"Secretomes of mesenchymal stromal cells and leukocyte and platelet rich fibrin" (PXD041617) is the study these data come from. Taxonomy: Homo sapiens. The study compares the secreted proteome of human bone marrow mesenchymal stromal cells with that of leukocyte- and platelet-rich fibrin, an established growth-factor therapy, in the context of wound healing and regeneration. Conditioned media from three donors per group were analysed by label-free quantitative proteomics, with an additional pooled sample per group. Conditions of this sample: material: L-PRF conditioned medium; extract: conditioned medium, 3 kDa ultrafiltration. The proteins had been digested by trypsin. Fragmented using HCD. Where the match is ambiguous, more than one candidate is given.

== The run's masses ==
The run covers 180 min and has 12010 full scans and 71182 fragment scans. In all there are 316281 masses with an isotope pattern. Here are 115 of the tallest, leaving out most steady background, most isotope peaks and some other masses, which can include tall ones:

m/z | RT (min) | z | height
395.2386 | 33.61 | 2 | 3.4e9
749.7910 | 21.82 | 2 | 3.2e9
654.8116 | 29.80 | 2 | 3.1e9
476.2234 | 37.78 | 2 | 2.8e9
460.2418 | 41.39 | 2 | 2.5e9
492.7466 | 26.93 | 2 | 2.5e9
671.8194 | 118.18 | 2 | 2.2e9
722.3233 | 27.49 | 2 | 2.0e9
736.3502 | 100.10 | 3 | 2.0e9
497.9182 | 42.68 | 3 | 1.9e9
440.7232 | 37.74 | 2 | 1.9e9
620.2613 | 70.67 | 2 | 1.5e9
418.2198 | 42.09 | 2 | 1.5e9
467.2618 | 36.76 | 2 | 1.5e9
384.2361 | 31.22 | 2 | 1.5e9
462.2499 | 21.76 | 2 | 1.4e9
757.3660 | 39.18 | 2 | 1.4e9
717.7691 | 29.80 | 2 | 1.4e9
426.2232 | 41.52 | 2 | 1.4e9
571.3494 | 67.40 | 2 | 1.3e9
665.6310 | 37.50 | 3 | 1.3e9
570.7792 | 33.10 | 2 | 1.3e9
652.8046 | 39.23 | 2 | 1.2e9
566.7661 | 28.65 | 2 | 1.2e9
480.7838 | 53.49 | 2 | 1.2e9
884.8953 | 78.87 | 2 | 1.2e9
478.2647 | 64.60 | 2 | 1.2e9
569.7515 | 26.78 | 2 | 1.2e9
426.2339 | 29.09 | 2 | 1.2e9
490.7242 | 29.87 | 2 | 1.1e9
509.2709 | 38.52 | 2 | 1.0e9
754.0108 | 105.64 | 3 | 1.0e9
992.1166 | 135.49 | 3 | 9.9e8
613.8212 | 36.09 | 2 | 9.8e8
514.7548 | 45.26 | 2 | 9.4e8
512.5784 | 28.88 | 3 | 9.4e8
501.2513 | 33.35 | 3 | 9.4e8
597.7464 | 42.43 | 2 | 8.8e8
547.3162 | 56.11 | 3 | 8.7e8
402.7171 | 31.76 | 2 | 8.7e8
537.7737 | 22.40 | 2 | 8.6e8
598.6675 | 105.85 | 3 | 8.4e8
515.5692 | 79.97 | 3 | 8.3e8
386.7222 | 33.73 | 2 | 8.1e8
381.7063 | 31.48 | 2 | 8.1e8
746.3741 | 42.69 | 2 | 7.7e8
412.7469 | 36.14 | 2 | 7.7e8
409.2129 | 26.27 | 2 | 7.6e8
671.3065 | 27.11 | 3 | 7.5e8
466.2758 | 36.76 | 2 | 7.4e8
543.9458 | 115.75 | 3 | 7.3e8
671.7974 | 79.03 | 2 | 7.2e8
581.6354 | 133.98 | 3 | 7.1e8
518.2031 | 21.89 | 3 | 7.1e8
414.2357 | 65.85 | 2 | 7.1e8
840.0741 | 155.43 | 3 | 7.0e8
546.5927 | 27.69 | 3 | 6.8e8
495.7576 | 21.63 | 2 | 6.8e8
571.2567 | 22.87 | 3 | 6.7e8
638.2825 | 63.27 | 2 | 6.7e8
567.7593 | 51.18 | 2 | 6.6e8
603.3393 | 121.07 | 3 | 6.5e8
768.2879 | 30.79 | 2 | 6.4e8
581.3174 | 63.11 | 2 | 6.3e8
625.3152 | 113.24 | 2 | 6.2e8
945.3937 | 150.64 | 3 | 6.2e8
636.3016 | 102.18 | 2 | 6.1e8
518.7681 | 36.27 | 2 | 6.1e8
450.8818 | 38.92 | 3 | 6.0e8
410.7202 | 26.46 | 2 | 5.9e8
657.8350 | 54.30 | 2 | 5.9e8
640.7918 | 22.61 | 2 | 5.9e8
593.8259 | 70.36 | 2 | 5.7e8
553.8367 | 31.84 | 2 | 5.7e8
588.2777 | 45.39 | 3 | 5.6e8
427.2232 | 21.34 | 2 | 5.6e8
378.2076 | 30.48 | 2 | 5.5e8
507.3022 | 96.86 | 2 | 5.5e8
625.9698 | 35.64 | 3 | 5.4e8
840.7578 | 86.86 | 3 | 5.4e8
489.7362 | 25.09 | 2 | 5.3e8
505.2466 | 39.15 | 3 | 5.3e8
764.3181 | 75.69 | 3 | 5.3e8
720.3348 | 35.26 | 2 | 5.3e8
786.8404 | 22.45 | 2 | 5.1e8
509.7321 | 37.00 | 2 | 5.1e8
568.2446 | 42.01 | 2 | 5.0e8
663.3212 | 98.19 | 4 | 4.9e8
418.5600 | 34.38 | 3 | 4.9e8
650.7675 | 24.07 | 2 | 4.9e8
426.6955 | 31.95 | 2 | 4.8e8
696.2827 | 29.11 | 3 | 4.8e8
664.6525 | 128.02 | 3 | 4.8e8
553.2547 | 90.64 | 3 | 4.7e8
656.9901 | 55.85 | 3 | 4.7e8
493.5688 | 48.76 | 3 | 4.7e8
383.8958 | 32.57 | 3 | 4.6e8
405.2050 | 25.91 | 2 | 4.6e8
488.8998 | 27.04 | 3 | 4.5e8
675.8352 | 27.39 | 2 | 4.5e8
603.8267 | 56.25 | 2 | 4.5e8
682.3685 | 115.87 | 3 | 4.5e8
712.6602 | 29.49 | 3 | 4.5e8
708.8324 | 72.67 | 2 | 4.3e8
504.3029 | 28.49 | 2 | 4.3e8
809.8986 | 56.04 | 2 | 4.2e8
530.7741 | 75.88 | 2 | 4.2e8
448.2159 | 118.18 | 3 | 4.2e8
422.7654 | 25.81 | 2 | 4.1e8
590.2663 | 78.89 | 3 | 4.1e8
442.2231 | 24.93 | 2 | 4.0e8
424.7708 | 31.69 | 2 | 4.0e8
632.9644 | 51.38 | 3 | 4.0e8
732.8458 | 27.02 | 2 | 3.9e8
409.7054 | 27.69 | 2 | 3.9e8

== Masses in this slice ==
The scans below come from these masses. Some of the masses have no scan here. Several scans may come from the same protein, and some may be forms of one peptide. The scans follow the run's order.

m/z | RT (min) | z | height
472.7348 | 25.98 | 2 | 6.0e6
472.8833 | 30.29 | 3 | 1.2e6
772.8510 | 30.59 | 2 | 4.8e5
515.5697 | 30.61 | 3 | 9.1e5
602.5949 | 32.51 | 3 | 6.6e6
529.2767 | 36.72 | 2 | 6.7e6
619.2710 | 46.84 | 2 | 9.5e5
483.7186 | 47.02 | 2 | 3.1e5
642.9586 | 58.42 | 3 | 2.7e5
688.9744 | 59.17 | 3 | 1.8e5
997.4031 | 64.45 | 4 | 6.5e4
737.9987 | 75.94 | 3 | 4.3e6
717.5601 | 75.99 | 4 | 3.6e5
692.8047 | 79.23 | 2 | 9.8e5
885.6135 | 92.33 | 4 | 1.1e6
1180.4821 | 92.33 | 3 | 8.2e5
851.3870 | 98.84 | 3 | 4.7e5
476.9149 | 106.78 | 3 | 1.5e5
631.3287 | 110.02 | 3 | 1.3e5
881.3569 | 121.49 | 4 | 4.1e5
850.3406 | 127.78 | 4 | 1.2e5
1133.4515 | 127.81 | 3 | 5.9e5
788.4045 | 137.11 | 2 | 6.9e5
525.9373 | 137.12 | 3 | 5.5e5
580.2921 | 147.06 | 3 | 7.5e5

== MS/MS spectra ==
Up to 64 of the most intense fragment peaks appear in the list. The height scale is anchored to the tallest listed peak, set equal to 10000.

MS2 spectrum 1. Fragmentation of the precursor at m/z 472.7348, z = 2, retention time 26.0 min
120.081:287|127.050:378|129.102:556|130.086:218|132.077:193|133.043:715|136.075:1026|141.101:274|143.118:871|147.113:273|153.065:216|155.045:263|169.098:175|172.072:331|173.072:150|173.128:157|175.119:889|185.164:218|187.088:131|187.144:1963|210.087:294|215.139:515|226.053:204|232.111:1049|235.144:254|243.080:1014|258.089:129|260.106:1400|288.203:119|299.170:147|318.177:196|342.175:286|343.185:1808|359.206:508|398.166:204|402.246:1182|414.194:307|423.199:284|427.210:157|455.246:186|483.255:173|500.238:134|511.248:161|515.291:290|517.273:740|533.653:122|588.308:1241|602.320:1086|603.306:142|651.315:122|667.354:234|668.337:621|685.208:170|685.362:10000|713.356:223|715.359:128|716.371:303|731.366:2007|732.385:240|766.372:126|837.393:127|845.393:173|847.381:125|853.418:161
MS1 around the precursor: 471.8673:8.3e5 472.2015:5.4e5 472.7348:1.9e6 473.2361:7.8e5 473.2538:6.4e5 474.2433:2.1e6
Explained peaks:
175.119 y1+
288.203 y2+
402.246 y3+
517.273 y4+
588.308 y5+
685.362 y6+
343.185 y6++
845.393 y7+
423.199 y7++
260.106 b2+
667.354 y6-H2O+
668.337 y6-NH3+
414.194 y7-H2O++
232.111 a2+
141.101 int(PA-CO)
169.098 int(PA)
258.089 int(C[+57.0215]P)
398.166 int(PADN)
511.248 int(PADNL)
133.043 C(cam) immonium
ID: VC[+57.0215]PADNLR
Estimated confidence: secure

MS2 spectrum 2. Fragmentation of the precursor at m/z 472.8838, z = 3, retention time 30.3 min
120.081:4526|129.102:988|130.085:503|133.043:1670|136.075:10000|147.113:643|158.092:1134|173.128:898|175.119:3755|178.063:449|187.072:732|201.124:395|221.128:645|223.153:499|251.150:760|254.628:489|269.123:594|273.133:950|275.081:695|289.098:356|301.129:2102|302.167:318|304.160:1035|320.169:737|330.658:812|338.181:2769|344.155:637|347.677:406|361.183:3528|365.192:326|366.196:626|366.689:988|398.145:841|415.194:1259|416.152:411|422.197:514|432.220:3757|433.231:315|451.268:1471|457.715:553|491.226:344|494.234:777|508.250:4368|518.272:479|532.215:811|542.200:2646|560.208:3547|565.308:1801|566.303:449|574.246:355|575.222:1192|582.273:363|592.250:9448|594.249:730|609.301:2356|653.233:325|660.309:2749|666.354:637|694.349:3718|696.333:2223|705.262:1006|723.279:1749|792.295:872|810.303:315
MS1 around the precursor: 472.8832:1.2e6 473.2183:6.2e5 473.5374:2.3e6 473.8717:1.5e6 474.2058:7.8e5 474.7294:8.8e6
Explained peaks:
175.119 y1+
304.160 y2+
432.220 y3+
592.250 y4+
201.124 b2+
338.181 b3+
451.268 b4+
565.308 b5+
694.349 b6+
347.677 b6++
158.092 y1-NH3+
415.194 y3-NH3+
575.222 y4-NH3+
320.169 b3-H2O+
173.128 a2+
666.354 a6+
365.192 int(HIN)
494.234 int(HINE)
133.043 C(cam) immonium
ID: SLHINEMC[+57.0215]QER
Estimated confidence: secure

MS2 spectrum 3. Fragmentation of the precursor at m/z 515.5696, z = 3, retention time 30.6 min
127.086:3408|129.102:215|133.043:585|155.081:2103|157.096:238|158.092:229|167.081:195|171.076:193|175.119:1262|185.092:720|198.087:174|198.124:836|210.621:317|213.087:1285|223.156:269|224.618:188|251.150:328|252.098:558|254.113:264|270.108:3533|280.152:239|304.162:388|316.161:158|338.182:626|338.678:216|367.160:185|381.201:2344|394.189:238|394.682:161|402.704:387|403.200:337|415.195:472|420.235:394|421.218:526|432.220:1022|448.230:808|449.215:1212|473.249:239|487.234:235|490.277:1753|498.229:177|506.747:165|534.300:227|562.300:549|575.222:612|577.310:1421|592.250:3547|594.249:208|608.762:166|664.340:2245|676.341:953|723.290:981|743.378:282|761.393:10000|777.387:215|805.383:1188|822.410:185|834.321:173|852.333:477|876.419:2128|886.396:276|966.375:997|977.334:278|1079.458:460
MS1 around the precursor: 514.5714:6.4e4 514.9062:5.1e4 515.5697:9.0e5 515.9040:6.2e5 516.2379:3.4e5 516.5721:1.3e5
Against scan 2, the neutral mass is about 128.06 Da heavier. The peaks in common include that scan's y1+, y2+, y3+ and y4+. Shifted by that mass: scan 2's b6+ to 822.410 (b7+ here).
Explained peaks:
175.119 y1+
304.162 y2+
432.220 y3+
592.250 y4+
723.290 y5+
852.333 y6+
966.375 y7+
1079.458 y8+
608.762 y9++
822.410 b7+
158.092 y1-NH3+
415.195 y3-NH3+
575.222 y4-NH3+
834.321 y6-H2O+
198.087 b2-H2O+
448.230 b4-H2O+
449.215 b4-NH3+
224.618 b4-H2O++
562.300 b5-NH3+
676.341 b6-NH3+
338.182 b6-H2O++
338.678 b6-NH3++
805.383 b7-NH3+
402.704 b7-H2O++
133.043 C(cam) immonium
ID: QSLHINEMC[+57.0215]QER
Estimated confidence: secure

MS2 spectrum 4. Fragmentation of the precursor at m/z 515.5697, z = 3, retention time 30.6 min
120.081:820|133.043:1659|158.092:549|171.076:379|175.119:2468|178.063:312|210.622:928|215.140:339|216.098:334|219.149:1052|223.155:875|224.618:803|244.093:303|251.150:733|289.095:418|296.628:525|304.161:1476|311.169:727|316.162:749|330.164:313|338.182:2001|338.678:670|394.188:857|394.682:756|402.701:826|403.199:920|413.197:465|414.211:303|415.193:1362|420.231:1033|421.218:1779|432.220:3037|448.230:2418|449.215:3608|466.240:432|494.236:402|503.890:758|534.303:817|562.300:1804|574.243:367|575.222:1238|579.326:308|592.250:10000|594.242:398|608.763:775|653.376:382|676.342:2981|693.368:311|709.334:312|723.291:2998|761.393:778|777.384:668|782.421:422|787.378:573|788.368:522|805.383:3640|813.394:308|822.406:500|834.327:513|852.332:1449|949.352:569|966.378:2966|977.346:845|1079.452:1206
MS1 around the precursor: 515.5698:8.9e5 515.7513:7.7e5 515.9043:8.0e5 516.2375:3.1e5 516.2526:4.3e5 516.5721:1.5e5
Same precursor as scan 3 and at about the same time. Recurring here: scan 3's y2+, y3+, y4+, y5+, y6+, y7+, y8+ and y9++.
Explained peaks:
175.119 y1+
304.161 y2+
432.220 y3+
592.250 y4+
296.628 y4++
723.291 y5+
852.332 y6+
966.378 y7+
1079.452 y8+
608.763 y9++
216.098 b2+
466.240 b4+
579.326 b5+
693.368 b6+
822.406 b7+
158.092 y1-NH3+
414.211 y3-H2O+
415.193 y3-NH3+
574.243 y4-H2O+
575.222 y4-NH3+
834.327 y6-H2O+
949.352 y7-NH3+
311.169 b3-H2O+
448.230 b4-H2O+
449.215 b4-NH3+
224.618 b4-H2O++
562.300 b5-NH3+
676.342 b6-NH3+
338.182 b6-H2O++
338.678 b6-NH3++
805.383 b7-NH3+
402.701 b7-H2O++
403.199 b7-NH3++
223.155 int(LH-CO)
244.093 int(NE)
251.150 int(LH)
289.095 int(C[+57.0215]Q)
494.236 int(HINE)
133.043 C(cam) immonium
ID: QSLHINEMC[+57.0215]QER
Estimated confidence: secure

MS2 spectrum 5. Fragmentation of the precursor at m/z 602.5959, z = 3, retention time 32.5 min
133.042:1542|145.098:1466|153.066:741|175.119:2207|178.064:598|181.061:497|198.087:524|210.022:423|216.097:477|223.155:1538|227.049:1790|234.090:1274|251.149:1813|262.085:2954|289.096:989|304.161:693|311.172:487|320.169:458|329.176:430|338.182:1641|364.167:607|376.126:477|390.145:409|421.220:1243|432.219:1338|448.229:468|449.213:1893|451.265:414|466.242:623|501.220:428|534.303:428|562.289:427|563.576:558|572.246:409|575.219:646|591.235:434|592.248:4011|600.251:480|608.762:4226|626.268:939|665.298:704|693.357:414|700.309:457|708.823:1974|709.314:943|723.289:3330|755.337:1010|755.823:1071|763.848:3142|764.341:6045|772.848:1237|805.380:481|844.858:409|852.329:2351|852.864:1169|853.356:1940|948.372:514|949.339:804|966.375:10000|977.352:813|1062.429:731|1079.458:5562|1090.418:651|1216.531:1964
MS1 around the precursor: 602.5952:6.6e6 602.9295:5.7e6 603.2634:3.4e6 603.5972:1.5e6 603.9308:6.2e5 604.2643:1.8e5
Compared with scan 4, this peptide measures about 261.08 Da heavier. The peaks in common include that scan's y2+, y3+, y4+, y5+, y6+, y7+, y8+ and y9++.
Explained peaks:
175.119 y1+
304.161 y2+
432.219 y3+
592.248 y4+
723.289 y5+
852.329 y6+
966.375 y7+
1079.458 y8+
608.762 y9++
665.298 y10++
708.823 y11++
772.848 y12++
852.864 y13++
262.085 b2+
390.145 b3+
364.167 b6++
575.219 y4-NH3+
948.372 y7-H2O+
949.339 y7-NH3+
1062.429 y8-NH3+
600.251 y9-NH3++
700.309 y11-NH3++
763.848 y12-H2O++
764.341 y12-NH3++
572.246 b5-H2O+
709.314 b6-H2O+
234.090 a2+
198.087 int(QS-H2O)
216.097 int(QS)
223.155 int(LH-CO)
251.149 int(LH)
289.096 int(C[+57.0215]Q)
320.169 int(SLH-H2O)
338.182 int(SLH)
376.126 int(C[+57.0215]QS)
451.265 int(SLHI)
466.242 int(QSLH)
133.042 C(cam) immonium
ID: TC[+57.0215]QSLHINEMC[+57.0215]QER
Estimated confidence: secure

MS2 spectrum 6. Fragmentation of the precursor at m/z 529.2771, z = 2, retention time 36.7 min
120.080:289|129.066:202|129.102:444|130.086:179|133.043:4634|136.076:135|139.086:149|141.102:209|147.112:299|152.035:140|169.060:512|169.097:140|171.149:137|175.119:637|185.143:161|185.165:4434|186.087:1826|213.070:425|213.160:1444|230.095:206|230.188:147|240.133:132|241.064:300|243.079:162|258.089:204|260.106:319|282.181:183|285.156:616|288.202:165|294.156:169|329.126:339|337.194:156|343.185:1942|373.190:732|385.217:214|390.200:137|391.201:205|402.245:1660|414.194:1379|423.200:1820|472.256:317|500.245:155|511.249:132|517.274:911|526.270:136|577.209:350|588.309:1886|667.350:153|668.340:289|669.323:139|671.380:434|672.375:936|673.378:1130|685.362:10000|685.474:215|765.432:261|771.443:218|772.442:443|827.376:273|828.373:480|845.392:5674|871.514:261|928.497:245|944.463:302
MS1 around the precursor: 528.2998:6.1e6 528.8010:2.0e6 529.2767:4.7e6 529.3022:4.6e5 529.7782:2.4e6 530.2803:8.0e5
Against scan 1, the neutral mass is about 113.08 Da heavier. The peaks in common include that scan's y2+, y3+, y4+, y5+, y6+, y6++, y7+ and y7++. Shifted by that mass: scan 1's b2+ to 373.190 (b3+ here).
Explained peaks:
175.119 y1+
288.202 y2+
402.245 y3+
517.274 y4+
588.309 y5+
685.362 y6+
343.185 y6++
845.392 y7+
423.200 y7++
944.463 y8+
213.160 b2+
373.190 b3+
385.217 y3-NH3+
500.245 y4-NH3+
667.350 y6-H2O+
668.340 y6-NH3+
827.376 y7-H2O+
828.373 y7-NH3+
414.194 y7-H2O++
185.165 a2+
141.102 int(PA-CO)
169.097 int(PA)
230.095 int(C[+57.0215]P-CO)
258.089 int(C[+57.0215]P)
260.106 int(VC[+57.0215])
329.126 int(C[+57.0215]PA)
511.249 int(PADNL)
133.043 C(cam) immonium
ID: LVC[+57.0215]PADNLR
Estimated confidence: secure

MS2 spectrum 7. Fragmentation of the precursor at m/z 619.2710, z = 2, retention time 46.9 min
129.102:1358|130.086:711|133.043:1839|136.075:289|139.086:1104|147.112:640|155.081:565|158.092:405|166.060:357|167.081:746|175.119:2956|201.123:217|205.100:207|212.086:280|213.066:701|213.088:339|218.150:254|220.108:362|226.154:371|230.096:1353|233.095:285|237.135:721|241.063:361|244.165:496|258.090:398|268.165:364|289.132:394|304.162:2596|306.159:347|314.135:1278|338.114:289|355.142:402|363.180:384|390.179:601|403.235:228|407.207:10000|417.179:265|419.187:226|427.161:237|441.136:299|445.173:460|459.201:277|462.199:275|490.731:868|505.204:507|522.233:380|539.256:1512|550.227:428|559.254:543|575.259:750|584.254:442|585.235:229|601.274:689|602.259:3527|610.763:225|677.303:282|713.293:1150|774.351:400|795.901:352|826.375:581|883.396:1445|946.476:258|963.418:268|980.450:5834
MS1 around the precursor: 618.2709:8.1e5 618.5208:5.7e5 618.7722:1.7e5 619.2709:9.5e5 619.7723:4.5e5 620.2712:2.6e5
Explained peaks:
175.119 y1+
304.162 y2+
419.187 y3+
550.227 y4+
713.293 y5+
826.375 y6+
883.396 y7+
980.450 y8+
490.731 y8++
539.256 y9++
258.090 b2+
355.142 b3+
158.092 y1-NH3+
963.418 y8-NH3+
133.043 a1+
230.096 a2+
610.763 parent-NH3++
155.081 int(PG)
268.165 int(PGL)
136.075 Y immonium
ID: C[+57.0215]PPGLYMDER
Estimated confidence: secure

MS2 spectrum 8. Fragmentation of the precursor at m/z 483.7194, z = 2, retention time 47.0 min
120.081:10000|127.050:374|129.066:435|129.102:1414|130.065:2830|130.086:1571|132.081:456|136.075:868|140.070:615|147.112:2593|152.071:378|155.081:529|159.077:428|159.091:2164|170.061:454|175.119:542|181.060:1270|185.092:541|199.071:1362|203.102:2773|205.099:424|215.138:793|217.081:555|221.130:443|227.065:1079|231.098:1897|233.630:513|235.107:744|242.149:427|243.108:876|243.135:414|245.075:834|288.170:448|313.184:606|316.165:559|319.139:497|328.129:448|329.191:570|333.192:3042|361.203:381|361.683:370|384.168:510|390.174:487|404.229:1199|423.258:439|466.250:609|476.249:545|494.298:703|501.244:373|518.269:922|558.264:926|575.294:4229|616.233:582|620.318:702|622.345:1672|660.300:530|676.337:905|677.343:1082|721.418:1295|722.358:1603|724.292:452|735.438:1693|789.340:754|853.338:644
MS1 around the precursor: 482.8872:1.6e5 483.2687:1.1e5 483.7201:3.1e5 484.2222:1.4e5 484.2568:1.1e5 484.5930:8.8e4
Explained peaks:
147.112 y1+
333.192 y2+
404.229 y3+
518.269 y4+
575.294 y5+
722.358 y6+
361.683 y6++
245.075 b2+
129.102 y1-H2O+
130.086 y1-NH3+
316.165 y2-NH3+
501.244 y4-NH3+
558.264 y5-NH3+
227.065 b2-H2O+
616.233 b6-H2O+
217.081 a2+
205.099 int(FG)
243.108 int(GNA)
319.139 int(FGN)
390.174 int(FGNA)
120.081 F immonium
159.091 W immonium
ID: EDFGNAWK
Estimated confidence: secure

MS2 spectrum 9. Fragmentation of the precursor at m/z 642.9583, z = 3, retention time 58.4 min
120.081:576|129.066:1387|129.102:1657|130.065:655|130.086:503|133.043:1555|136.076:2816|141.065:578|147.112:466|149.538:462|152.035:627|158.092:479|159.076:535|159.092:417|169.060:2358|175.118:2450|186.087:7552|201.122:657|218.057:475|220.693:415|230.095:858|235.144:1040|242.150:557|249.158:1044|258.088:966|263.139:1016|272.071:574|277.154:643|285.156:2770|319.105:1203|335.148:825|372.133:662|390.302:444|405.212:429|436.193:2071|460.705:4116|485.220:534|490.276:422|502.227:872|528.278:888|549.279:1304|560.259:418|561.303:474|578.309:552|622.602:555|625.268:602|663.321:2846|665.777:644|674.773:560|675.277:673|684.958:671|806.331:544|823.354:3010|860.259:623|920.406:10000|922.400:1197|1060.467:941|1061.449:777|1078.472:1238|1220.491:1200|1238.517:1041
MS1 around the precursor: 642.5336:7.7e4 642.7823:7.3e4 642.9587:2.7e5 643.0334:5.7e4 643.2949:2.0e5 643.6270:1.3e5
Explained peaks:
175.118 y1+
335.148 y2+
436.193 y3+
549.279 y4+
663.321 y5+
823.354 y6+
920.406 y7+
460.705 y7++
1078.472 y9+
1238.517 y10+
186.087 b2+
285.156 b3+
561.303 b5+
806.331 y6-NH3+
502.227 y8-H2O++
1060.467 y9-H2O+
1061.449 y9-NH3+
1220.491 y10-H2O+
674.773 y11-H2O++
675.277 y11-NH3++
169.060 b2-NH3+
158.092 a2+
141.065 int(GT-H2O)
159.076 int(GT)
218.057 int(C[+57.0215]G)
230.095 int(PC[+57.0215]-CO)
235.144 int(VY-CO)
242.150 int(LQ)
249.158 int(YL-CO)
258.088 int(PC[+57.0215])
263.139 int(VY)
277.154 int(YL)
319.105 int(C[+57.0215]GT)
372.133 int(PC[+57.0215]N)
405.212 int(YLQ)
133.043 C(cam) immonium
136.076 Y immonium
ID: GQVYLQC[+57.0215]GTPC[+57.0215]NLTC[+57.0215]R
Estimated confidence: secure

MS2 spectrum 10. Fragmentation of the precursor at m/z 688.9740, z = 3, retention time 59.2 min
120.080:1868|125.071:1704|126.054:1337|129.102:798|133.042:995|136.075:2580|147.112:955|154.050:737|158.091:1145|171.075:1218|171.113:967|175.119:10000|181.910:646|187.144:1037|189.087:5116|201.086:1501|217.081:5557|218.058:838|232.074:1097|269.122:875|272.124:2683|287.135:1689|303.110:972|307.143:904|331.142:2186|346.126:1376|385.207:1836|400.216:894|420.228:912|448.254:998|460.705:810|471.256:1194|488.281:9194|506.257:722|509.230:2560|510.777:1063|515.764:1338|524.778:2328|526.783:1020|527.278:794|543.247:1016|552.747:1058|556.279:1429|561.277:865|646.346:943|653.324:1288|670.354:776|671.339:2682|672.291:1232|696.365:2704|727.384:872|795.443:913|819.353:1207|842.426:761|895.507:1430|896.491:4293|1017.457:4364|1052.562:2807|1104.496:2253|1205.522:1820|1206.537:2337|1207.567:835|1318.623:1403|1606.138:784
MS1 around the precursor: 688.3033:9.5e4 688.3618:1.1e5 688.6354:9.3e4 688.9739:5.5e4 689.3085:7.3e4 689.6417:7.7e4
Explained peaks:
175.119 y1+
543.247 y4+
272.124 y4++
672.291 y5+
819.353 y6+
460.705 y7++
1017.457 y8+
509.230 y8++
1104.496 y9+
552.747 y9++
1205.522 y10+
1318.623 y11+
217.081 b2+
346.126 b3+
158.091 y1-NH3+
189.087 a2+
303.110 int(AC[+57.0215]A)
331.142 int(C[+57.0215]AV)
120.080 F immonium
133.042 C(cam) immonium
ID: SEEAC[+57.0215]AVLTSPTFEAC[+57.0215]HR
Estimated confidence: secure

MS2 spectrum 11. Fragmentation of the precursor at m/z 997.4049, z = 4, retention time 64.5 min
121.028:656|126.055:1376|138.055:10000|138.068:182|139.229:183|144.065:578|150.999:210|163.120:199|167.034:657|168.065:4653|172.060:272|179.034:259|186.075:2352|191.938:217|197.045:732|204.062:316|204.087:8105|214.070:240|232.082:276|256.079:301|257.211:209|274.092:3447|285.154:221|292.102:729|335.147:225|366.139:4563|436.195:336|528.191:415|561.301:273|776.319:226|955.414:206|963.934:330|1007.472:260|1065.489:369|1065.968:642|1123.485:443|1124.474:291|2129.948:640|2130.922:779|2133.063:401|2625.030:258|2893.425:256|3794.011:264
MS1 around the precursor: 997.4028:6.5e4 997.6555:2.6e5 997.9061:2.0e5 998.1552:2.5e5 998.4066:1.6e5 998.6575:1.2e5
Explained peaks:
335.147 y2+
436.195 y3+
285.154 b3+
561.301 b5+
138.055 HexNAc fragment
144.065 HexNAc fragment
168.065 HexNAc-2H2O
186.075 HexNAc-H2O
204.087 HexNAc
274.092 NeuAc-H2O
292.102 NeuAc
366.139 HexHexNAc
528.191 Hex2HexNAc
963.934 Y0++
2129.948 Y1+
ID: GQVYLQC[+57.0215]GTPC[+57.0215]NLTC[+57.0215]R with an N-glycan of about 2060 Da, composition not settled
Estimated confidence: probable

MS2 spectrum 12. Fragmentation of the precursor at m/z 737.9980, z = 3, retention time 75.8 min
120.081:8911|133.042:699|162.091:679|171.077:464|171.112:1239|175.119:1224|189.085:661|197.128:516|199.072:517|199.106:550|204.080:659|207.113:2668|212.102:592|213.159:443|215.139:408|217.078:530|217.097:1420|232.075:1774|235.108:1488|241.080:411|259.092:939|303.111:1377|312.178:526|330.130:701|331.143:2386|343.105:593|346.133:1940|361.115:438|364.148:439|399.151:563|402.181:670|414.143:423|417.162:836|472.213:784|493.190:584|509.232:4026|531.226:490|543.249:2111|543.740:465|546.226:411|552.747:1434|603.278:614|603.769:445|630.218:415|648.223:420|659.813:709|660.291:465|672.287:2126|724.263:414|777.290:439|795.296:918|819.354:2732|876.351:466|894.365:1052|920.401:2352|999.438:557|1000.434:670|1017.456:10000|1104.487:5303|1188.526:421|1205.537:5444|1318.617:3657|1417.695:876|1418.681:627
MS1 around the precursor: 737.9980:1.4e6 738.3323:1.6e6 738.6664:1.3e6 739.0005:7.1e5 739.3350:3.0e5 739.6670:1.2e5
Relative to scan 10, this peptide measures about 147.07 Da heavier. The peaks in common include scan 10's y5+, y6+, y8+, y8++, y9+, y9++, y10+ and y11+. Moved by the same mass: that scan's b2+ to 364.148 (b3+ here), b3+ to 493.190 (b4+ here).
Explained peaks:
175.119 y1+
312.178 y2+
472.213 y3+
543.249 y4+
672.287 y5+
819.354 y6+
920.401 y7+
1017.456 y8+
509.232 y8++
1104.487 y9+
552.747 y9++
1205.537 y10+
1318.617 y11+
659.813 y11++
1417.695 y12+
235.108 b2+
364.148 b3+
493.190 b4+
724.263 b6+
795.296 b7+
894.365 b8+
999.438 y8-H2O+
1000.434 y8-NH3+
543.740 y9-H2O++
217.097 b2-H2O+
777.290 b7-H2O+
876.351 b8-H2O+
207.113 a2+
171.077 int(TS-H2O)
171.112 int(AV)
189.085 int(TS)
197.128 int(LT-H2O)
199.106 int(PT)
204.080 int(AC[+57.0215]-CO)
213.159 int(VL)
215.139 int(LT)
232.075 int(AC[+57.0215])
241.080 int(EE-H2O)
259.092 int(EE)
303.111 int(AC[+57.0215]A)
330.130 int(EEA)
331.143 int(C[+57.0215]AV)
343.105 int(EAC[+57.0215]-H2O)
361.115 int(EAC[+57.0215])
402.181 int(AC[+57.0215]AV)
417.162 int(SEEA)
120.081 F immonium
133.042 C(cam) immonium
ID: FSEEAC[+57.0215]AVLTSPTFEAC[+57.0215]HR
Estimated confidence: secure

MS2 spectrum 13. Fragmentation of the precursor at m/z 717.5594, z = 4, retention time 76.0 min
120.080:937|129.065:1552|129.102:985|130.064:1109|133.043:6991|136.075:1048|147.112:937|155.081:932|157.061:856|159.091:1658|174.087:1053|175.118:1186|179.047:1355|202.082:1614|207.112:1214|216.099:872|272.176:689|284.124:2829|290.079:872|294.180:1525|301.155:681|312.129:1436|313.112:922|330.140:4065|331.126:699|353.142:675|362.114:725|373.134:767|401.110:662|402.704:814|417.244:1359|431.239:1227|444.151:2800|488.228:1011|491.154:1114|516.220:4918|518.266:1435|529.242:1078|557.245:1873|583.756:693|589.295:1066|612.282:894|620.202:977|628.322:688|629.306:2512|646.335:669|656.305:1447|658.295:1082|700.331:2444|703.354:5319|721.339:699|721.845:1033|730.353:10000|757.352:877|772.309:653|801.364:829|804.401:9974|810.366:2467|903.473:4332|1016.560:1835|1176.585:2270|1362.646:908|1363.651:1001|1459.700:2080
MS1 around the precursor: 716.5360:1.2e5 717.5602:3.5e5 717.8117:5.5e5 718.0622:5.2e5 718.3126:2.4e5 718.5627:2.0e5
Explained peaks:
147.112 y1+
294.180 y2+
431.239 y3+
518.266 y4+
646.335 y5+
703.354 y6+
804.401 y7+
402.704 y7++
903.473 y8+
1016.560 y9+
1176.585 y10+
1362.646 y12+
1459.700 y13+
730.353 y13++
810.366 y14++
202.082 b2+
330.140 b3+
516.220 b4+
629.306 b5+
129.102 y1-H2O+
628.322 y5-H2O+
721.339 y13-H2O++
721.845 y13-NH3++
801.364 y14-H2O++
312.129 b3-H2O+
313.112 b3-NH3+
612.282 b5-NH3+
772.309 b6-NH3+
174.087 a2+
488.228 a4+
155.081 int(PG)
216.099 int(SQ)
284.124 int(PGE)
290.079 int(EC[+57.0215])
331.126 int(SNE)
362.114 int(C[+57.0215]SN)
373.134 int(NEE)
444.151 int(EC[+57.0215]PG)
491.154 int(C[+57.0215]SNE)
656.305 int(PGEC[+57.0215]LV)
120.080 F immonium
133.043 C(cam) immonium
159.091 W immonium
1363.651 y12+ M+1
ID: NSQWIC[+57.0215]SNEEC[+57.0215]PGEC[+57.0215]LVTGQSHFK
Estimated confidence: secure

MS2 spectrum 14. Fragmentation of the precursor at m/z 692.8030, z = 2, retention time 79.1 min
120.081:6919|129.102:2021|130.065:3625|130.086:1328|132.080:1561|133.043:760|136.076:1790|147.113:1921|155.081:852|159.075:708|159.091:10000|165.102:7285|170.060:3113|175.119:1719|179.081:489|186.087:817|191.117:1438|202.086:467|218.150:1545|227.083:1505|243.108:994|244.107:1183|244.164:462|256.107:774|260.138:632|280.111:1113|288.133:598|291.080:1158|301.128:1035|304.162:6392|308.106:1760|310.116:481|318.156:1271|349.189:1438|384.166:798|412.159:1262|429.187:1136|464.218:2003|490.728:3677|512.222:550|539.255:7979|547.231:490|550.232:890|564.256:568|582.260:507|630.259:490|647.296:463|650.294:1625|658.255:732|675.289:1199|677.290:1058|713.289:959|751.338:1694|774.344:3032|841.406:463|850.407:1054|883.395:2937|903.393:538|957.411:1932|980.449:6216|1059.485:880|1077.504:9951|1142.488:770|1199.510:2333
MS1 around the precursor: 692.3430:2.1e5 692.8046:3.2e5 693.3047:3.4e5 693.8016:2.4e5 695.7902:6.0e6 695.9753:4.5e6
Against scan 7, this peptide measures about 147.06 Da heavier. Recurring here: that scan's y1+, y2+, y4+, y5+, y7+, y8+, y8++ and y9++.
Explained peaks:
175.119 y1+
304.162 y2+
550.232 y4+
713.289 y5+
883.395 y7+
980.449 y8+
490.728 y8++
1077.504 y9+
539.255 y9++
308.106 b2+
1059.485 y9-H2O+
280.111 a2+
155.081 int(PG)
120.081 F immonium
133.043 C(cam) immonium
136.076 Y immonium
ID: FC[+57.0215]PPGLYMDER
Estimated confidence: secure

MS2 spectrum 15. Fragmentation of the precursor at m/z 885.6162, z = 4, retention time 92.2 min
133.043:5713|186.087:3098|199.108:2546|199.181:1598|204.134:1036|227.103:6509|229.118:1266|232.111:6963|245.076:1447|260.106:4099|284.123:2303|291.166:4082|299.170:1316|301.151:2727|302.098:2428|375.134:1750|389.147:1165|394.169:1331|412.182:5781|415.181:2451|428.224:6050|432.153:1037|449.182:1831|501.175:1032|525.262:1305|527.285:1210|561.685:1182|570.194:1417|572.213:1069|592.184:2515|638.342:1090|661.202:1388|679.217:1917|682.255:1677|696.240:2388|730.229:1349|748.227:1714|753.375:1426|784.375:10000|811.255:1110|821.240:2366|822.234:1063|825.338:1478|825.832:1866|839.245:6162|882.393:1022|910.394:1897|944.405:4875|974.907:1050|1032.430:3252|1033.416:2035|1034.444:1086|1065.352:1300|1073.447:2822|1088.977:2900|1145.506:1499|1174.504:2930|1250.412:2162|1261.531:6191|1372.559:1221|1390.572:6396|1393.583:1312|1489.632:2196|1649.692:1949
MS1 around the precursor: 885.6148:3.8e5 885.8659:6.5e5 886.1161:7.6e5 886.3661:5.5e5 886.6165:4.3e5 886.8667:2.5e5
Explained peaks:
204.134 y2+
291.166 y3+
428.224 y4+
527.285 y5+
784.375 y7+
944.405 y8+
1073.447 y9+
1174.504 y10+
1261.531 y11+
1390.572 y12+
1489.632 y13+
1649.692 y14+
825.338 y14++
910.394 y16++
974.907 y17++
1032.430 y18++
1088.977 y19++
1145.506 y20++
260.106 b2+
375.134 b3+
432.153 b4+
592.184 b5+
679.217 b6+
839.245 b7+
1065.352 b9+
1250.412 b11+
1372.559 y12-H2O+
661.202 b6-H2O+
821.240 b7-H2O+
133.043 a1+
232.111 a2+
811.255 a7+
186.087 int(GQ)
199.108 int(PE-CO)
227.103 int(PE)
229.118 int(LD)
245.076 int(DE)
284.123 int(PEG)
299.170 int(GQL)
302.098 int(DEG)
389.147 int(C[+57.0215]VE)
412.182 int(PEGQ)
415.181 int(LDEG)
ID: C[+57.0215]VDGC[+57.0215]SC[+57.0215]PEGQLLDEGLC[+57.0215]VESTEC[+57.0215]PC[+57.0215]VHSGK
Estimated confidence: secure

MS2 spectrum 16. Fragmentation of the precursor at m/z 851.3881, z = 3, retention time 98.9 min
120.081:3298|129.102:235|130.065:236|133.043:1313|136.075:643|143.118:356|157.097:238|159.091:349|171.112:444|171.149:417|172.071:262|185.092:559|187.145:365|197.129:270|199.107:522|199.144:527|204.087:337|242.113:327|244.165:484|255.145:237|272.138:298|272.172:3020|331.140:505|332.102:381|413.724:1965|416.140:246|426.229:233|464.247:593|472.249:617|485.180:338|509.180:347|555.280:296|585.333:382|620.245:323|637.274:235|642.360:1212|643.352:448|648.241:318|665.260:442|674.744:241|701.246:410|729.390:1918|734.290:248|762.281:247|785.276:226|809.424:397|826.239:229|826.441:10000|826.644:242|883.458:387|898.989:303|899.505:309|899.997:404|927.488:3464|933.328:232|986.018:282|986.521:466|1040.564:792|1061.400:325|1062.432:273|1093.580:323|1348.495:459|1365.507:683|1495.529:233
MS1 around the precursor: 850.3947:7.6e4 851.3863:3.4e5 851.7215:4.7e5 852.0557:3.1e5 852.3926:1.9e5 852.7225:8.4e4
Explained peaks:
272.172 y2+
472.249 y4+
585.333 y5+
642.360 y6+
729.390 y7+
826.441 y8+
413.724 y8++
927.488 y9+
464.247 y9++
1040.564 y10+
171.112 b2+
331.140 b3+
665.260 b6+
1365.507 b13+
255.145 y2-NH3+
809.424 y8-NH3+
485.180 b5-NH3+
648.241 b6-NH3+
762.281 b7-NH3+
1061.400 b10-NH3+
1348.495 b13-NH3+
1495.529 b14-NH3+
143.118 a2+
637.274 a6+
157.097 int(PS-CO)
172.071 int(GN)
185.092 int(PS)
199.107 int(TP)
242.113 int(PSG)
332.102 int(C[+57.0215]GN)
416.140 int(QGDD)
120.081 F immonium
133.043 C(cam) immonium
136.075 Y immonium
ID: GLC[+57.0215]GNYNGNQGDDFLTPSGLAEPR
Estimated confidence: secure

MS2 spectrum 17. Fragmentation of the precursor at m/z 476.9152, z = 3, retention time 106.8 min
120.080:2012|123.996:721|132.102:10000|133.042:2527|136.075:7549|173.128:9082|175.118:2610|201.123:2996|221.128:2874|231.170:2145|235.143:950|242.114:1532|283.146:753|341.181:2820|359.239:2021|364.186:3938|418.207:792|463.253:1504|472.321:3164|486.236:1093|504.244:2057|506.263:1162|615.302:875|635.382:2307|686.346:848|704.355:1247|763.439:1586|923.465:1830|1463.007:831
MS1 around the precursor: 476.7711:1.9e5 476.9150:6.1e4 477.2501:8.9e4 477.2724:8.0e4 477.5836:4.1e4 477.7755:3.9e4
Explained peaks:
175.118 y1+
359.239 y3+
472.321 y4+
635.382 y5+
763.439 y6+
923.465 y7+
506.263 b5+
221.128 a2+
120.080 F immonium
133.042 C(cam) immonium
136.075 Y immonium
ID: TFSGIC[+57.0215]QYLLAR
Estimated confidence: secure

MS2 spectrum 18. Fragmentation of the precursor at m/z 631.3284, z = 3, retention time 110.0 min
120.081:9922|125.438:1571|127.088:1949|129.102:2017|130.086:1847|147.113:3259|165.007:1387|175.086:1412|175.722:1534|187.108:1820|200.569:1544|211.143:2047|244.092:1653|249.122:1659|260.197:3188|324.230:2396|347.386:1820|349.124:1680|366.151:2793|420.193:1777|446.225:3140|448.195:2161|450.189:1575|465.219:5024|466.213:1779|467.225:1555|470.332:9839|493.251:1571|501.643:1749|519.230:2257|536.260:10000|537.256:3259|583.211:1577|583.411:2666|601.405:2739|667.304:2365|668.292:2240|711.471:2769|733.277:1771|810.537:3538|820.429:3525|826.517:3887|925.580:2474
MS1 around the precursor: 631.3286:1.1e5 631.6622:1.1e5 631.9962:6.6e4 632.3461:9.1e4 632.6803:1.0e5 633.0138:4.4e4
Explained peaks:
147.113 y1+
260.197 y2+
470.332 y4+
583.411 y5+
711.471 y6+
810.537 y7+
925.580 y8+
366.151 b4+
465.219 b5+
536.260 b6+
667.304 b7+
129.102 y1-H2O+
130.086 y1-NH3+
211.143 int(LP)
244.092 int(QD)
324.230 int(LPL)
ID: [+43.0058]-HGAGVAMDGQDVQLPLLK
Estimated confidence: probable

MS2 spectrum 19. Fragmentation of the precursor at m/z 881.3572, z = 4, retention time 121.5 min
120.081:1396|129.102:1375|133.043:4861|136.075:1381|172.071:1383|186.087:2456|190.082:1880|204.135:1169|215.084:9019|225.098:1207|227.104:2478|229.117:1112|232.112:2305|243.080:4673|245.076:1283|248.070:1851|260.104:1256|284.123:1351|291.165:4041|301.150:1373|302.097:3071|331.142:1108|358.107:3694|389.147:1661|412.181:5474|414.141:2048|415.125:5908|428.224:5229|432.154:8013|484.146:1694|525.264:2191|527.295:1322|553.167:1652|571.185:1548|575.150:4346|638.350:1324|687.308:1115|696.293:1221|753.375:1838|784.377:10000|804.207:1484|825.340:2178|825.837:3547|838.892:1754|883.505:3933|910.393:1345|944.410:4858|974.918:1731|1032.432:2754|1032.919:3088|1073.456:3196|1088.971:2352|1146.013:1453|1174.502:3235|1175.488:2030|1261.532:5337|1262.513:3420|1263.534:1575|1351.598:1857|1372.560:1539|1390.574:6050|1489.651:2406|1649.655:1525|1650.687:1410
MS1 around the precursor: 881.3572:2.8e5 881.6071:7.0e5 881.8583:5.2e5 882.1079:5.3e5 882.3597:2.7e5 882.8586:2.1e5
Compared with scan 15, the neutral mass is about 17.04 Da lighter. Shared peaks include scan 15's y11+, y12+, y13+, y14++, y16++, y17++, y18++ and y19++. Shifted by that mass: that scan's b3+ to 358.107, b4+ to 415.125.
Explained peaks:
204.135 y2+
291.165 y3+
428.224 y4+
527.295 y5+
784.377 y7+
944.410 y8+
1073.456 y9+
1174.502 y10+
1261.532 y11+
1390.574 y12+
1489.651 y13+
1649.655 y14+
825.340 y14++
910.393 y16++
974.918 y17++
1032.432 y18++
1088.971 y19++
243.080 b2+
358.107 b3+
415.125 b4+
129.102 y1-H2O+
1372.560 y12-H2O+
804.207 b7-H2O+
215.084 a2+
186.087 int(GQ)
225.098 int(HS)
227.104 int(PE)
229.117 int(LD)
232.112 int(C[+57.0215]V-CO)
245.076 int(DE)
248.070 int(C[+57.0215]S)
260.104 int(C[+57.0215]V)
284.123 int(PEG)
302.097 int(DEG)
331.142 int(GLC[+57.0215])
389.147 int(C[+57.0215]VE)
412.181 int(PEGQ)
432.154 int(VDGC[+57.0215])
525.264 int(PEGQL)
638.350 int(PEGQLL)
133.043 C(cam) immonium
825.837 y14++ M+1
ID: C[+39.9949]VDGC[+57.0215]SC[+57.0215]PEGQLLDEGLC[+57.0215]VESTEC[+57.0215]PC[+57.0215]VHSGK
Estimated confidence: favoured

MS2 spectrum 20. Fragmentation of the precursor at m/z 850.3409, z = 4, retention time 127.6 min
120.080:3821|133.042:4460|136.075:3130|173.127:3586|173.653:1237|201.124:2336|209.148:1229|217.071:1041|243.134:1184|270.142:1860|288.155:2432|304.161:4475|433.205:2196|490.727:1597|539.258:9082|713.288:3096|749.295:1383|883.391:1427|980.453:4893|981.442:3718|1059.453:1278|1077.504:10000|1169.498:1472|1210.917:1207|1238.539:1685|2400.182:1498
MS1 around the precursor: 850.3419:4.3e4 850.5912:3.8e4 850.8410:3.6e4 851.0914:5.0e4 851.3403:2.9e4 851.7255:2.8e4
Relative to scan 14, the neutral mass is about 2013.74 Da heavier. The peaks in common include that scan's y2+, y5+, y7+, y8+, y8++, y9+ and y9++.
Explained peaks:
304.161 y2+
713.288 y5+
883.391 y7+
980.453 y8+
490.727 y8++
1077.504 y9+
539.258 y9++
201.124 b2+
288.155 b3+
270.142 b3-H2O+
433.205 b4-H2O+
173.127 a2+
243.134 int(LE)
120.080 F immonium
133.042 C(cam) immonium
136.075 Y immonium
ID: SLSYPDEEC[+57.0215]NEAC[+57.0215]LEGC[+57.0215]FC[+57.0215]PPGLYMDER
Estimated confidence: probable

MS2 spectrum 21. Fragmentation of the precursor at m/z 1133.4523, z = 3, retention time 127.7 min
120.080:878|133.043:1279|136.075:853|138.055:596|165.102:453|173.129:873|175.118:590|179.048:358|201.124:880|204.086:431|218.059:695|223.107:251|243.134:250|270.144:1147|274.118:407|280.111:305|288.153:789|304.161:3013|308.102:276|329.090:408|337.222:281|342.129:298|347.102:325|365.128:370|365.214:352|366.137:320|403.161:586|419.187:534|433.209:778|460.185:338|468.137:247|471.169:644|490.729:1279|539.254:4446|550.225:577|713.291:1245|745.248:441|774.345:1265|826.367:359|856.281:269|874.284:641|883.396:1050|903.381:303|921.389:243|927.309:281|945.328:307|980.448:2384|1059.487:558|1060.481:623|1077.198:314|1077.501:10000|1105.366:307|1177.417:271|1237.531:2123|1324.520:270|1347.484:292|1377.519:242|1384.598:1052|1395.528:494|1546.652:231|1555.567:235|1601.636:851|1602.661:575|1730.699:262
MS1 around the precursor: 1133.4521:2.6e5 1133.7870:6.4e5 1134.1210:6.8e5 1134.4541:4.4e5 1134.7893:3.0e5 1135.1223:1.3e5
The same neutral mass as scan 20, at another charge and at about the same time. Shared peaks include scan 20's b3+, y2+, y5+, y7+, y8+, y8++, y9+ and y9++.
Explained peaks:
175.118 y1+
304.161 y2+
419.187 y3+
550.225 y4+
713.291 y5+
826.367 y6+
883.396 y7+
980.448 y8+
490.729 y8++
1077.501 y9+
539.254 y9++
1237.531 y10+
1384.598 y11+
1601.636 y13+
1730.699 y14+
201.124 b2+
288.153 b3+
921.389 b8+
1395.528 b12+
1555.567 b13+
1059.487 y9-H2O+
1060.481 y9-NH3+
270.144 b3-H2O+
433.209 b4-H2O+
903.381 b8-H2O+
1377.519 b12-H2O+
173.129 a2+
218.059 int(GC[+57.0215])
243.134 int(LE)
329.090 int(EGC[+57.0215]-H2O)
342.129 int(PDE)
347.102 int(EGC[+57.0215])
365.128 int(GC[+57.0215]F)
403.161 int(C[+57.0215]LE)
460.185 int(C[+57.0215]LEG)
468.137 int(C[+57.0215]FC[+57.0215])
471.169 int(PDEE)
745.248 int(PDEEC[+57.0215]N)
120.080 F immonium
133.043 C(cam) immonium
136.075 Y immonium
ID: SLSYPDEEC[+57.0215]NEAC[+57.0215]LEGC[+57.0215]FC[+57.0215]PPGLYMDER
Estimated confidence: secure

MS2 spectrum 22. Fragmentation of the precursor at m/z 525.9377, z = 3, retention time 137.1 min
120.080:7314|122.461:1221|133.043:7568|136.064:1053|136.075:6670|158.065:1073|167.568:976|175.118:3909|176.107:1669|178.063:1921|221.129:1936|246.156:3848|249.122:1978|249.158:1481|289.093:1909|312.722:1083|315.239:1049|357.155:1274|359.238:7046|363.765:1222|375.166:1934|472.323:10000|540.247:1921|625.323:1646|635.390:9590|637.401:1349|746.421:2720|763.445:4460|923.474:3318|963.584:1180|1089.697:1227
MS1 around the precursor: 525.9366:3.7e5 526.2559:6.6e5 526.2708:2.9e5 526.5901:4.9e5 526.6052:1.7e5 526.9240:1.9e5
Compared with scan 17, the neutral mass is about 147.07 Da heavier. The peaks in common include that scan's y1+, y3+, y4+, y5+, y6+ and y7+.
Explained peaks:
175.118 y1+
246.156 y2+
359.238 y3+
472.323 y4+
635.390 y5+
763.445 y6+
923.474 y7+
249.122 b2+
540.247 b5+
746.421 y6-NH3+
221.129 a2+
289.093 int(C[+57.0215]Q)
120.080 F immonium
133.043 C(cam) immonium
136.075 Y immonium
ID: FTFSGIC[+57.0215]QYLLAR
Estimated confidence: secure

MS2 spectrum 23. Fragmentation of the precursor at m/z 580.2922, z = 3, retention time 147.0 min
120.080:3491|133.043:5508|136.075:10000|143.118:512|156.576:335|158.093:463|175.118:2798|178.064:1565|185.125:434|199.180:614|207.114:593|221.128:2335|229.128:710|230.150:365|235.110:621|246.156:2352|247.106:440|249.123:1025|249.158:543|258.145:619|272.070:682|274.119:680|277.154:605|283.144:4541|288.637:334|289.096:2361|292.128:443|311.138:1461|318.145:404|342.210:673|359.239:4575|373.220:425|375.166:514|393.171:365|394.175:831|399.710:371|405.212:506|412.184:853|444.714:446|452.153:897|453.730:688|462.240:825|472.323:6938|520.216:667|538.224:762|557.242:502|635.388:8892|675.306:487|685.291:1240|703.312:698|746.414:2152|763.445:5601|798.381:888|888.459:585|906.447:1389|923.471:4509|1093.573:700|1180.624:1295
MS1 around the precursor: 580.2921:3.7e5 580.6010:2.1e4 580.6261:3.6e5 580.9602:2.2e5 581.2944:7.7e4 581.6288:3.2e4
Relative to scan 22, the neutral mass is about 163.06 Da heavier. Shared peaks include scan 22's y1+, y2+, y3+, y4+, y5+, y6+ and y7+. Moved by the same mass: scan 22's b2+ to 412.184 (b3+ here), b5+ to 703.312 (b6+ here).
Explained peaks:
175.118 y1+
246.156 y2+
359.239 y3+
472.323 y4+
635.388 y5+
763.445 y6+
923.471 y7+
462.240 y7++
1093.573 y9+
1180.624 y10+
311.138 b2+
412.184 b3+
703.312 b6+
158.093 y1-NH3+
229.128 y2-NH3+
342.210 y3-NH3+
746.414 y6-NH3+
906.447 y7-NH3+
453.730 y7-NH3++
394.175 b3-H2O+
685.291 b6-H2O+
798.381 b7-H2O+
283.144 a2+
221.128 int(FT-CO)
249.123 int(FT)
249.158 int(YL-CO)
258.145 int(SGI)
274.119 int(IC[+57.0215])
277.154 int(YL)
289.096 int(C[+57.0215]Q)
292.128 int(QY)
405.212 int(QYL)
120.080 F immonium
133.043 C(cam) immonium
136.075 Y immonium
ID: YFTFSGIC[+57.0215]QYLLAR
Estimated confidence: secure

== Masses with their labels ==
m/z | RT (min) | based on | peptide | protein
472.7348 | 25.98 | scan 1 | VC[+57.0215]PADNLR | VWF
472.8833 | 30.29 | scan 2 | SLHINEMC[+57.0215]QER | VWF
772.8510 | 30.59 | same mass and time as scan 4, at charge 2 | QSLHINEMC[+57.0215]QER | VWF
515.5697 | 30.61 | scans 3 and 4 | QSLHINEMC[+57.0215]QER | VWF
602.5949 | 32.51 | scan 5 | TC[+57.0215]QSLHINEMC[+57.0215]QER | VWF
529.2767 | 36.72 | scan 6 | LVC[+57.0215]PADNLR | VWF
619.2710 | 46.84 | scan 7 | C[+57.0215]PPGLYMDER | VWF
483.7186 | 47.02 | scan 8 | EDFGNAWK | VWF
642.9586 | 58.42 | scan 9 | GQVYLQC[+57.0215]GTPC[+57.0215]NLTC[+57.0215]R | VWF
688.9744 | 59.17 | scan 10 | SEEAC[+57.0215]AVLTSPTFEAC[+57.0215]HR | VWF
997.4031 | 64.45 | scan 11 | GQVYLQC[+57.0215]GTPC[+57.0215]NLTC[+57.0215]R plus an N-glycan near 2060 Da; its composition is open | VWF
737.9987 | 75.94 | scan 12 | FSEEAC[+57.0215]AVLTSPTFEAC[+57.0215]HR | VWF
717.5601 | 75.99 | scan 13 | NSQWIC[+57.0215]SNEEC[+57.0215]PGEC[+57.0215]LVTGQSHFK | VWF
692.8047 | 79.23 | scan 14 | FC[+57.0215]PPGLYMDER | VWF
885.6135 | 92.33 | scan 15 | C[+57.0215]VDGC[+57.0215]SC[+57.0215]PEGQLLDEGLC[+57.0215]VESTEC[+57.0215]PC[+57.0215]VHSGK | VWF
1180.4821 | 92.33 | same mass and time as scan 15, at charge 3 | C[+57.0215]VDGC[+57.0215]SC[+57.0215]PEGQLLDEGLC[+57.0215]VESTEC[+57.0215]PC[+57.0215]VHSGK | VWF
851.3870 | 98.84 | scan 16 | GLC[+57.0215]GNYNGNQGDDFLTPSGLAEPR | VWF
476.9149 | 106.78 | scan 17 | TFSGIC[+57.0215]QYLLAR | VWF
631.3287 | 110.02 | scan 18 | [+43.0058]-HGAGVAMDGQDVQLPLLK | VWF
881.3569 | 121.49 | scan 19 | C[+39.9949]VDGC[+57.0215]SC[+57.0215]PEGQLLDEGLC[+57.0215]VESTEC[+57.0215]PC[+57.0215]VHSGK (uncertain) | VWF, if the peptide is right
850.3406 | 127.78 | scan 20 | SLSYPDEEC[+57.0215]NEAC[+57.0215]LEGC[+57.0215]FC[+57.0215]PPGLYMDER | VWF
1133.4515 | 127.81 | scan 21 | SLSYPDEEC[+57.0215]NEAC[+57.0215]LEGC[+57.0215]FC[+57.0215]PPGLYMDER | VWF
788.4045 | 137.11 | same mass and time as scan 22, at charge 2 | FTFSGIC[+57.0215]QYLLAR | VWF
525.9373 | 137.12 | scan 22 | FTFSGIC[+57.0215]QYLLAR | VWF
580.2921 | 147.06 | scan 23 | YFTFSGIC[+57.0215]QYLLAR | VWF

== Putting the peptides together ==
- Scans 1, 2, 3, 4, 5, 6, 7, 8, 9, 10, 11, 12, 13, 14, 15, 16, 17, 18, 20, 21, 22 and 23: 19 peptides of von Willebrand factor (VWF, P04275). These scans cover residues 311-355, 374-397, 403-416, 460-477, 522-545, 547-554, 579-597, 655-698 and 774-782 of its 2813 residues. Scan 19 may belong here too.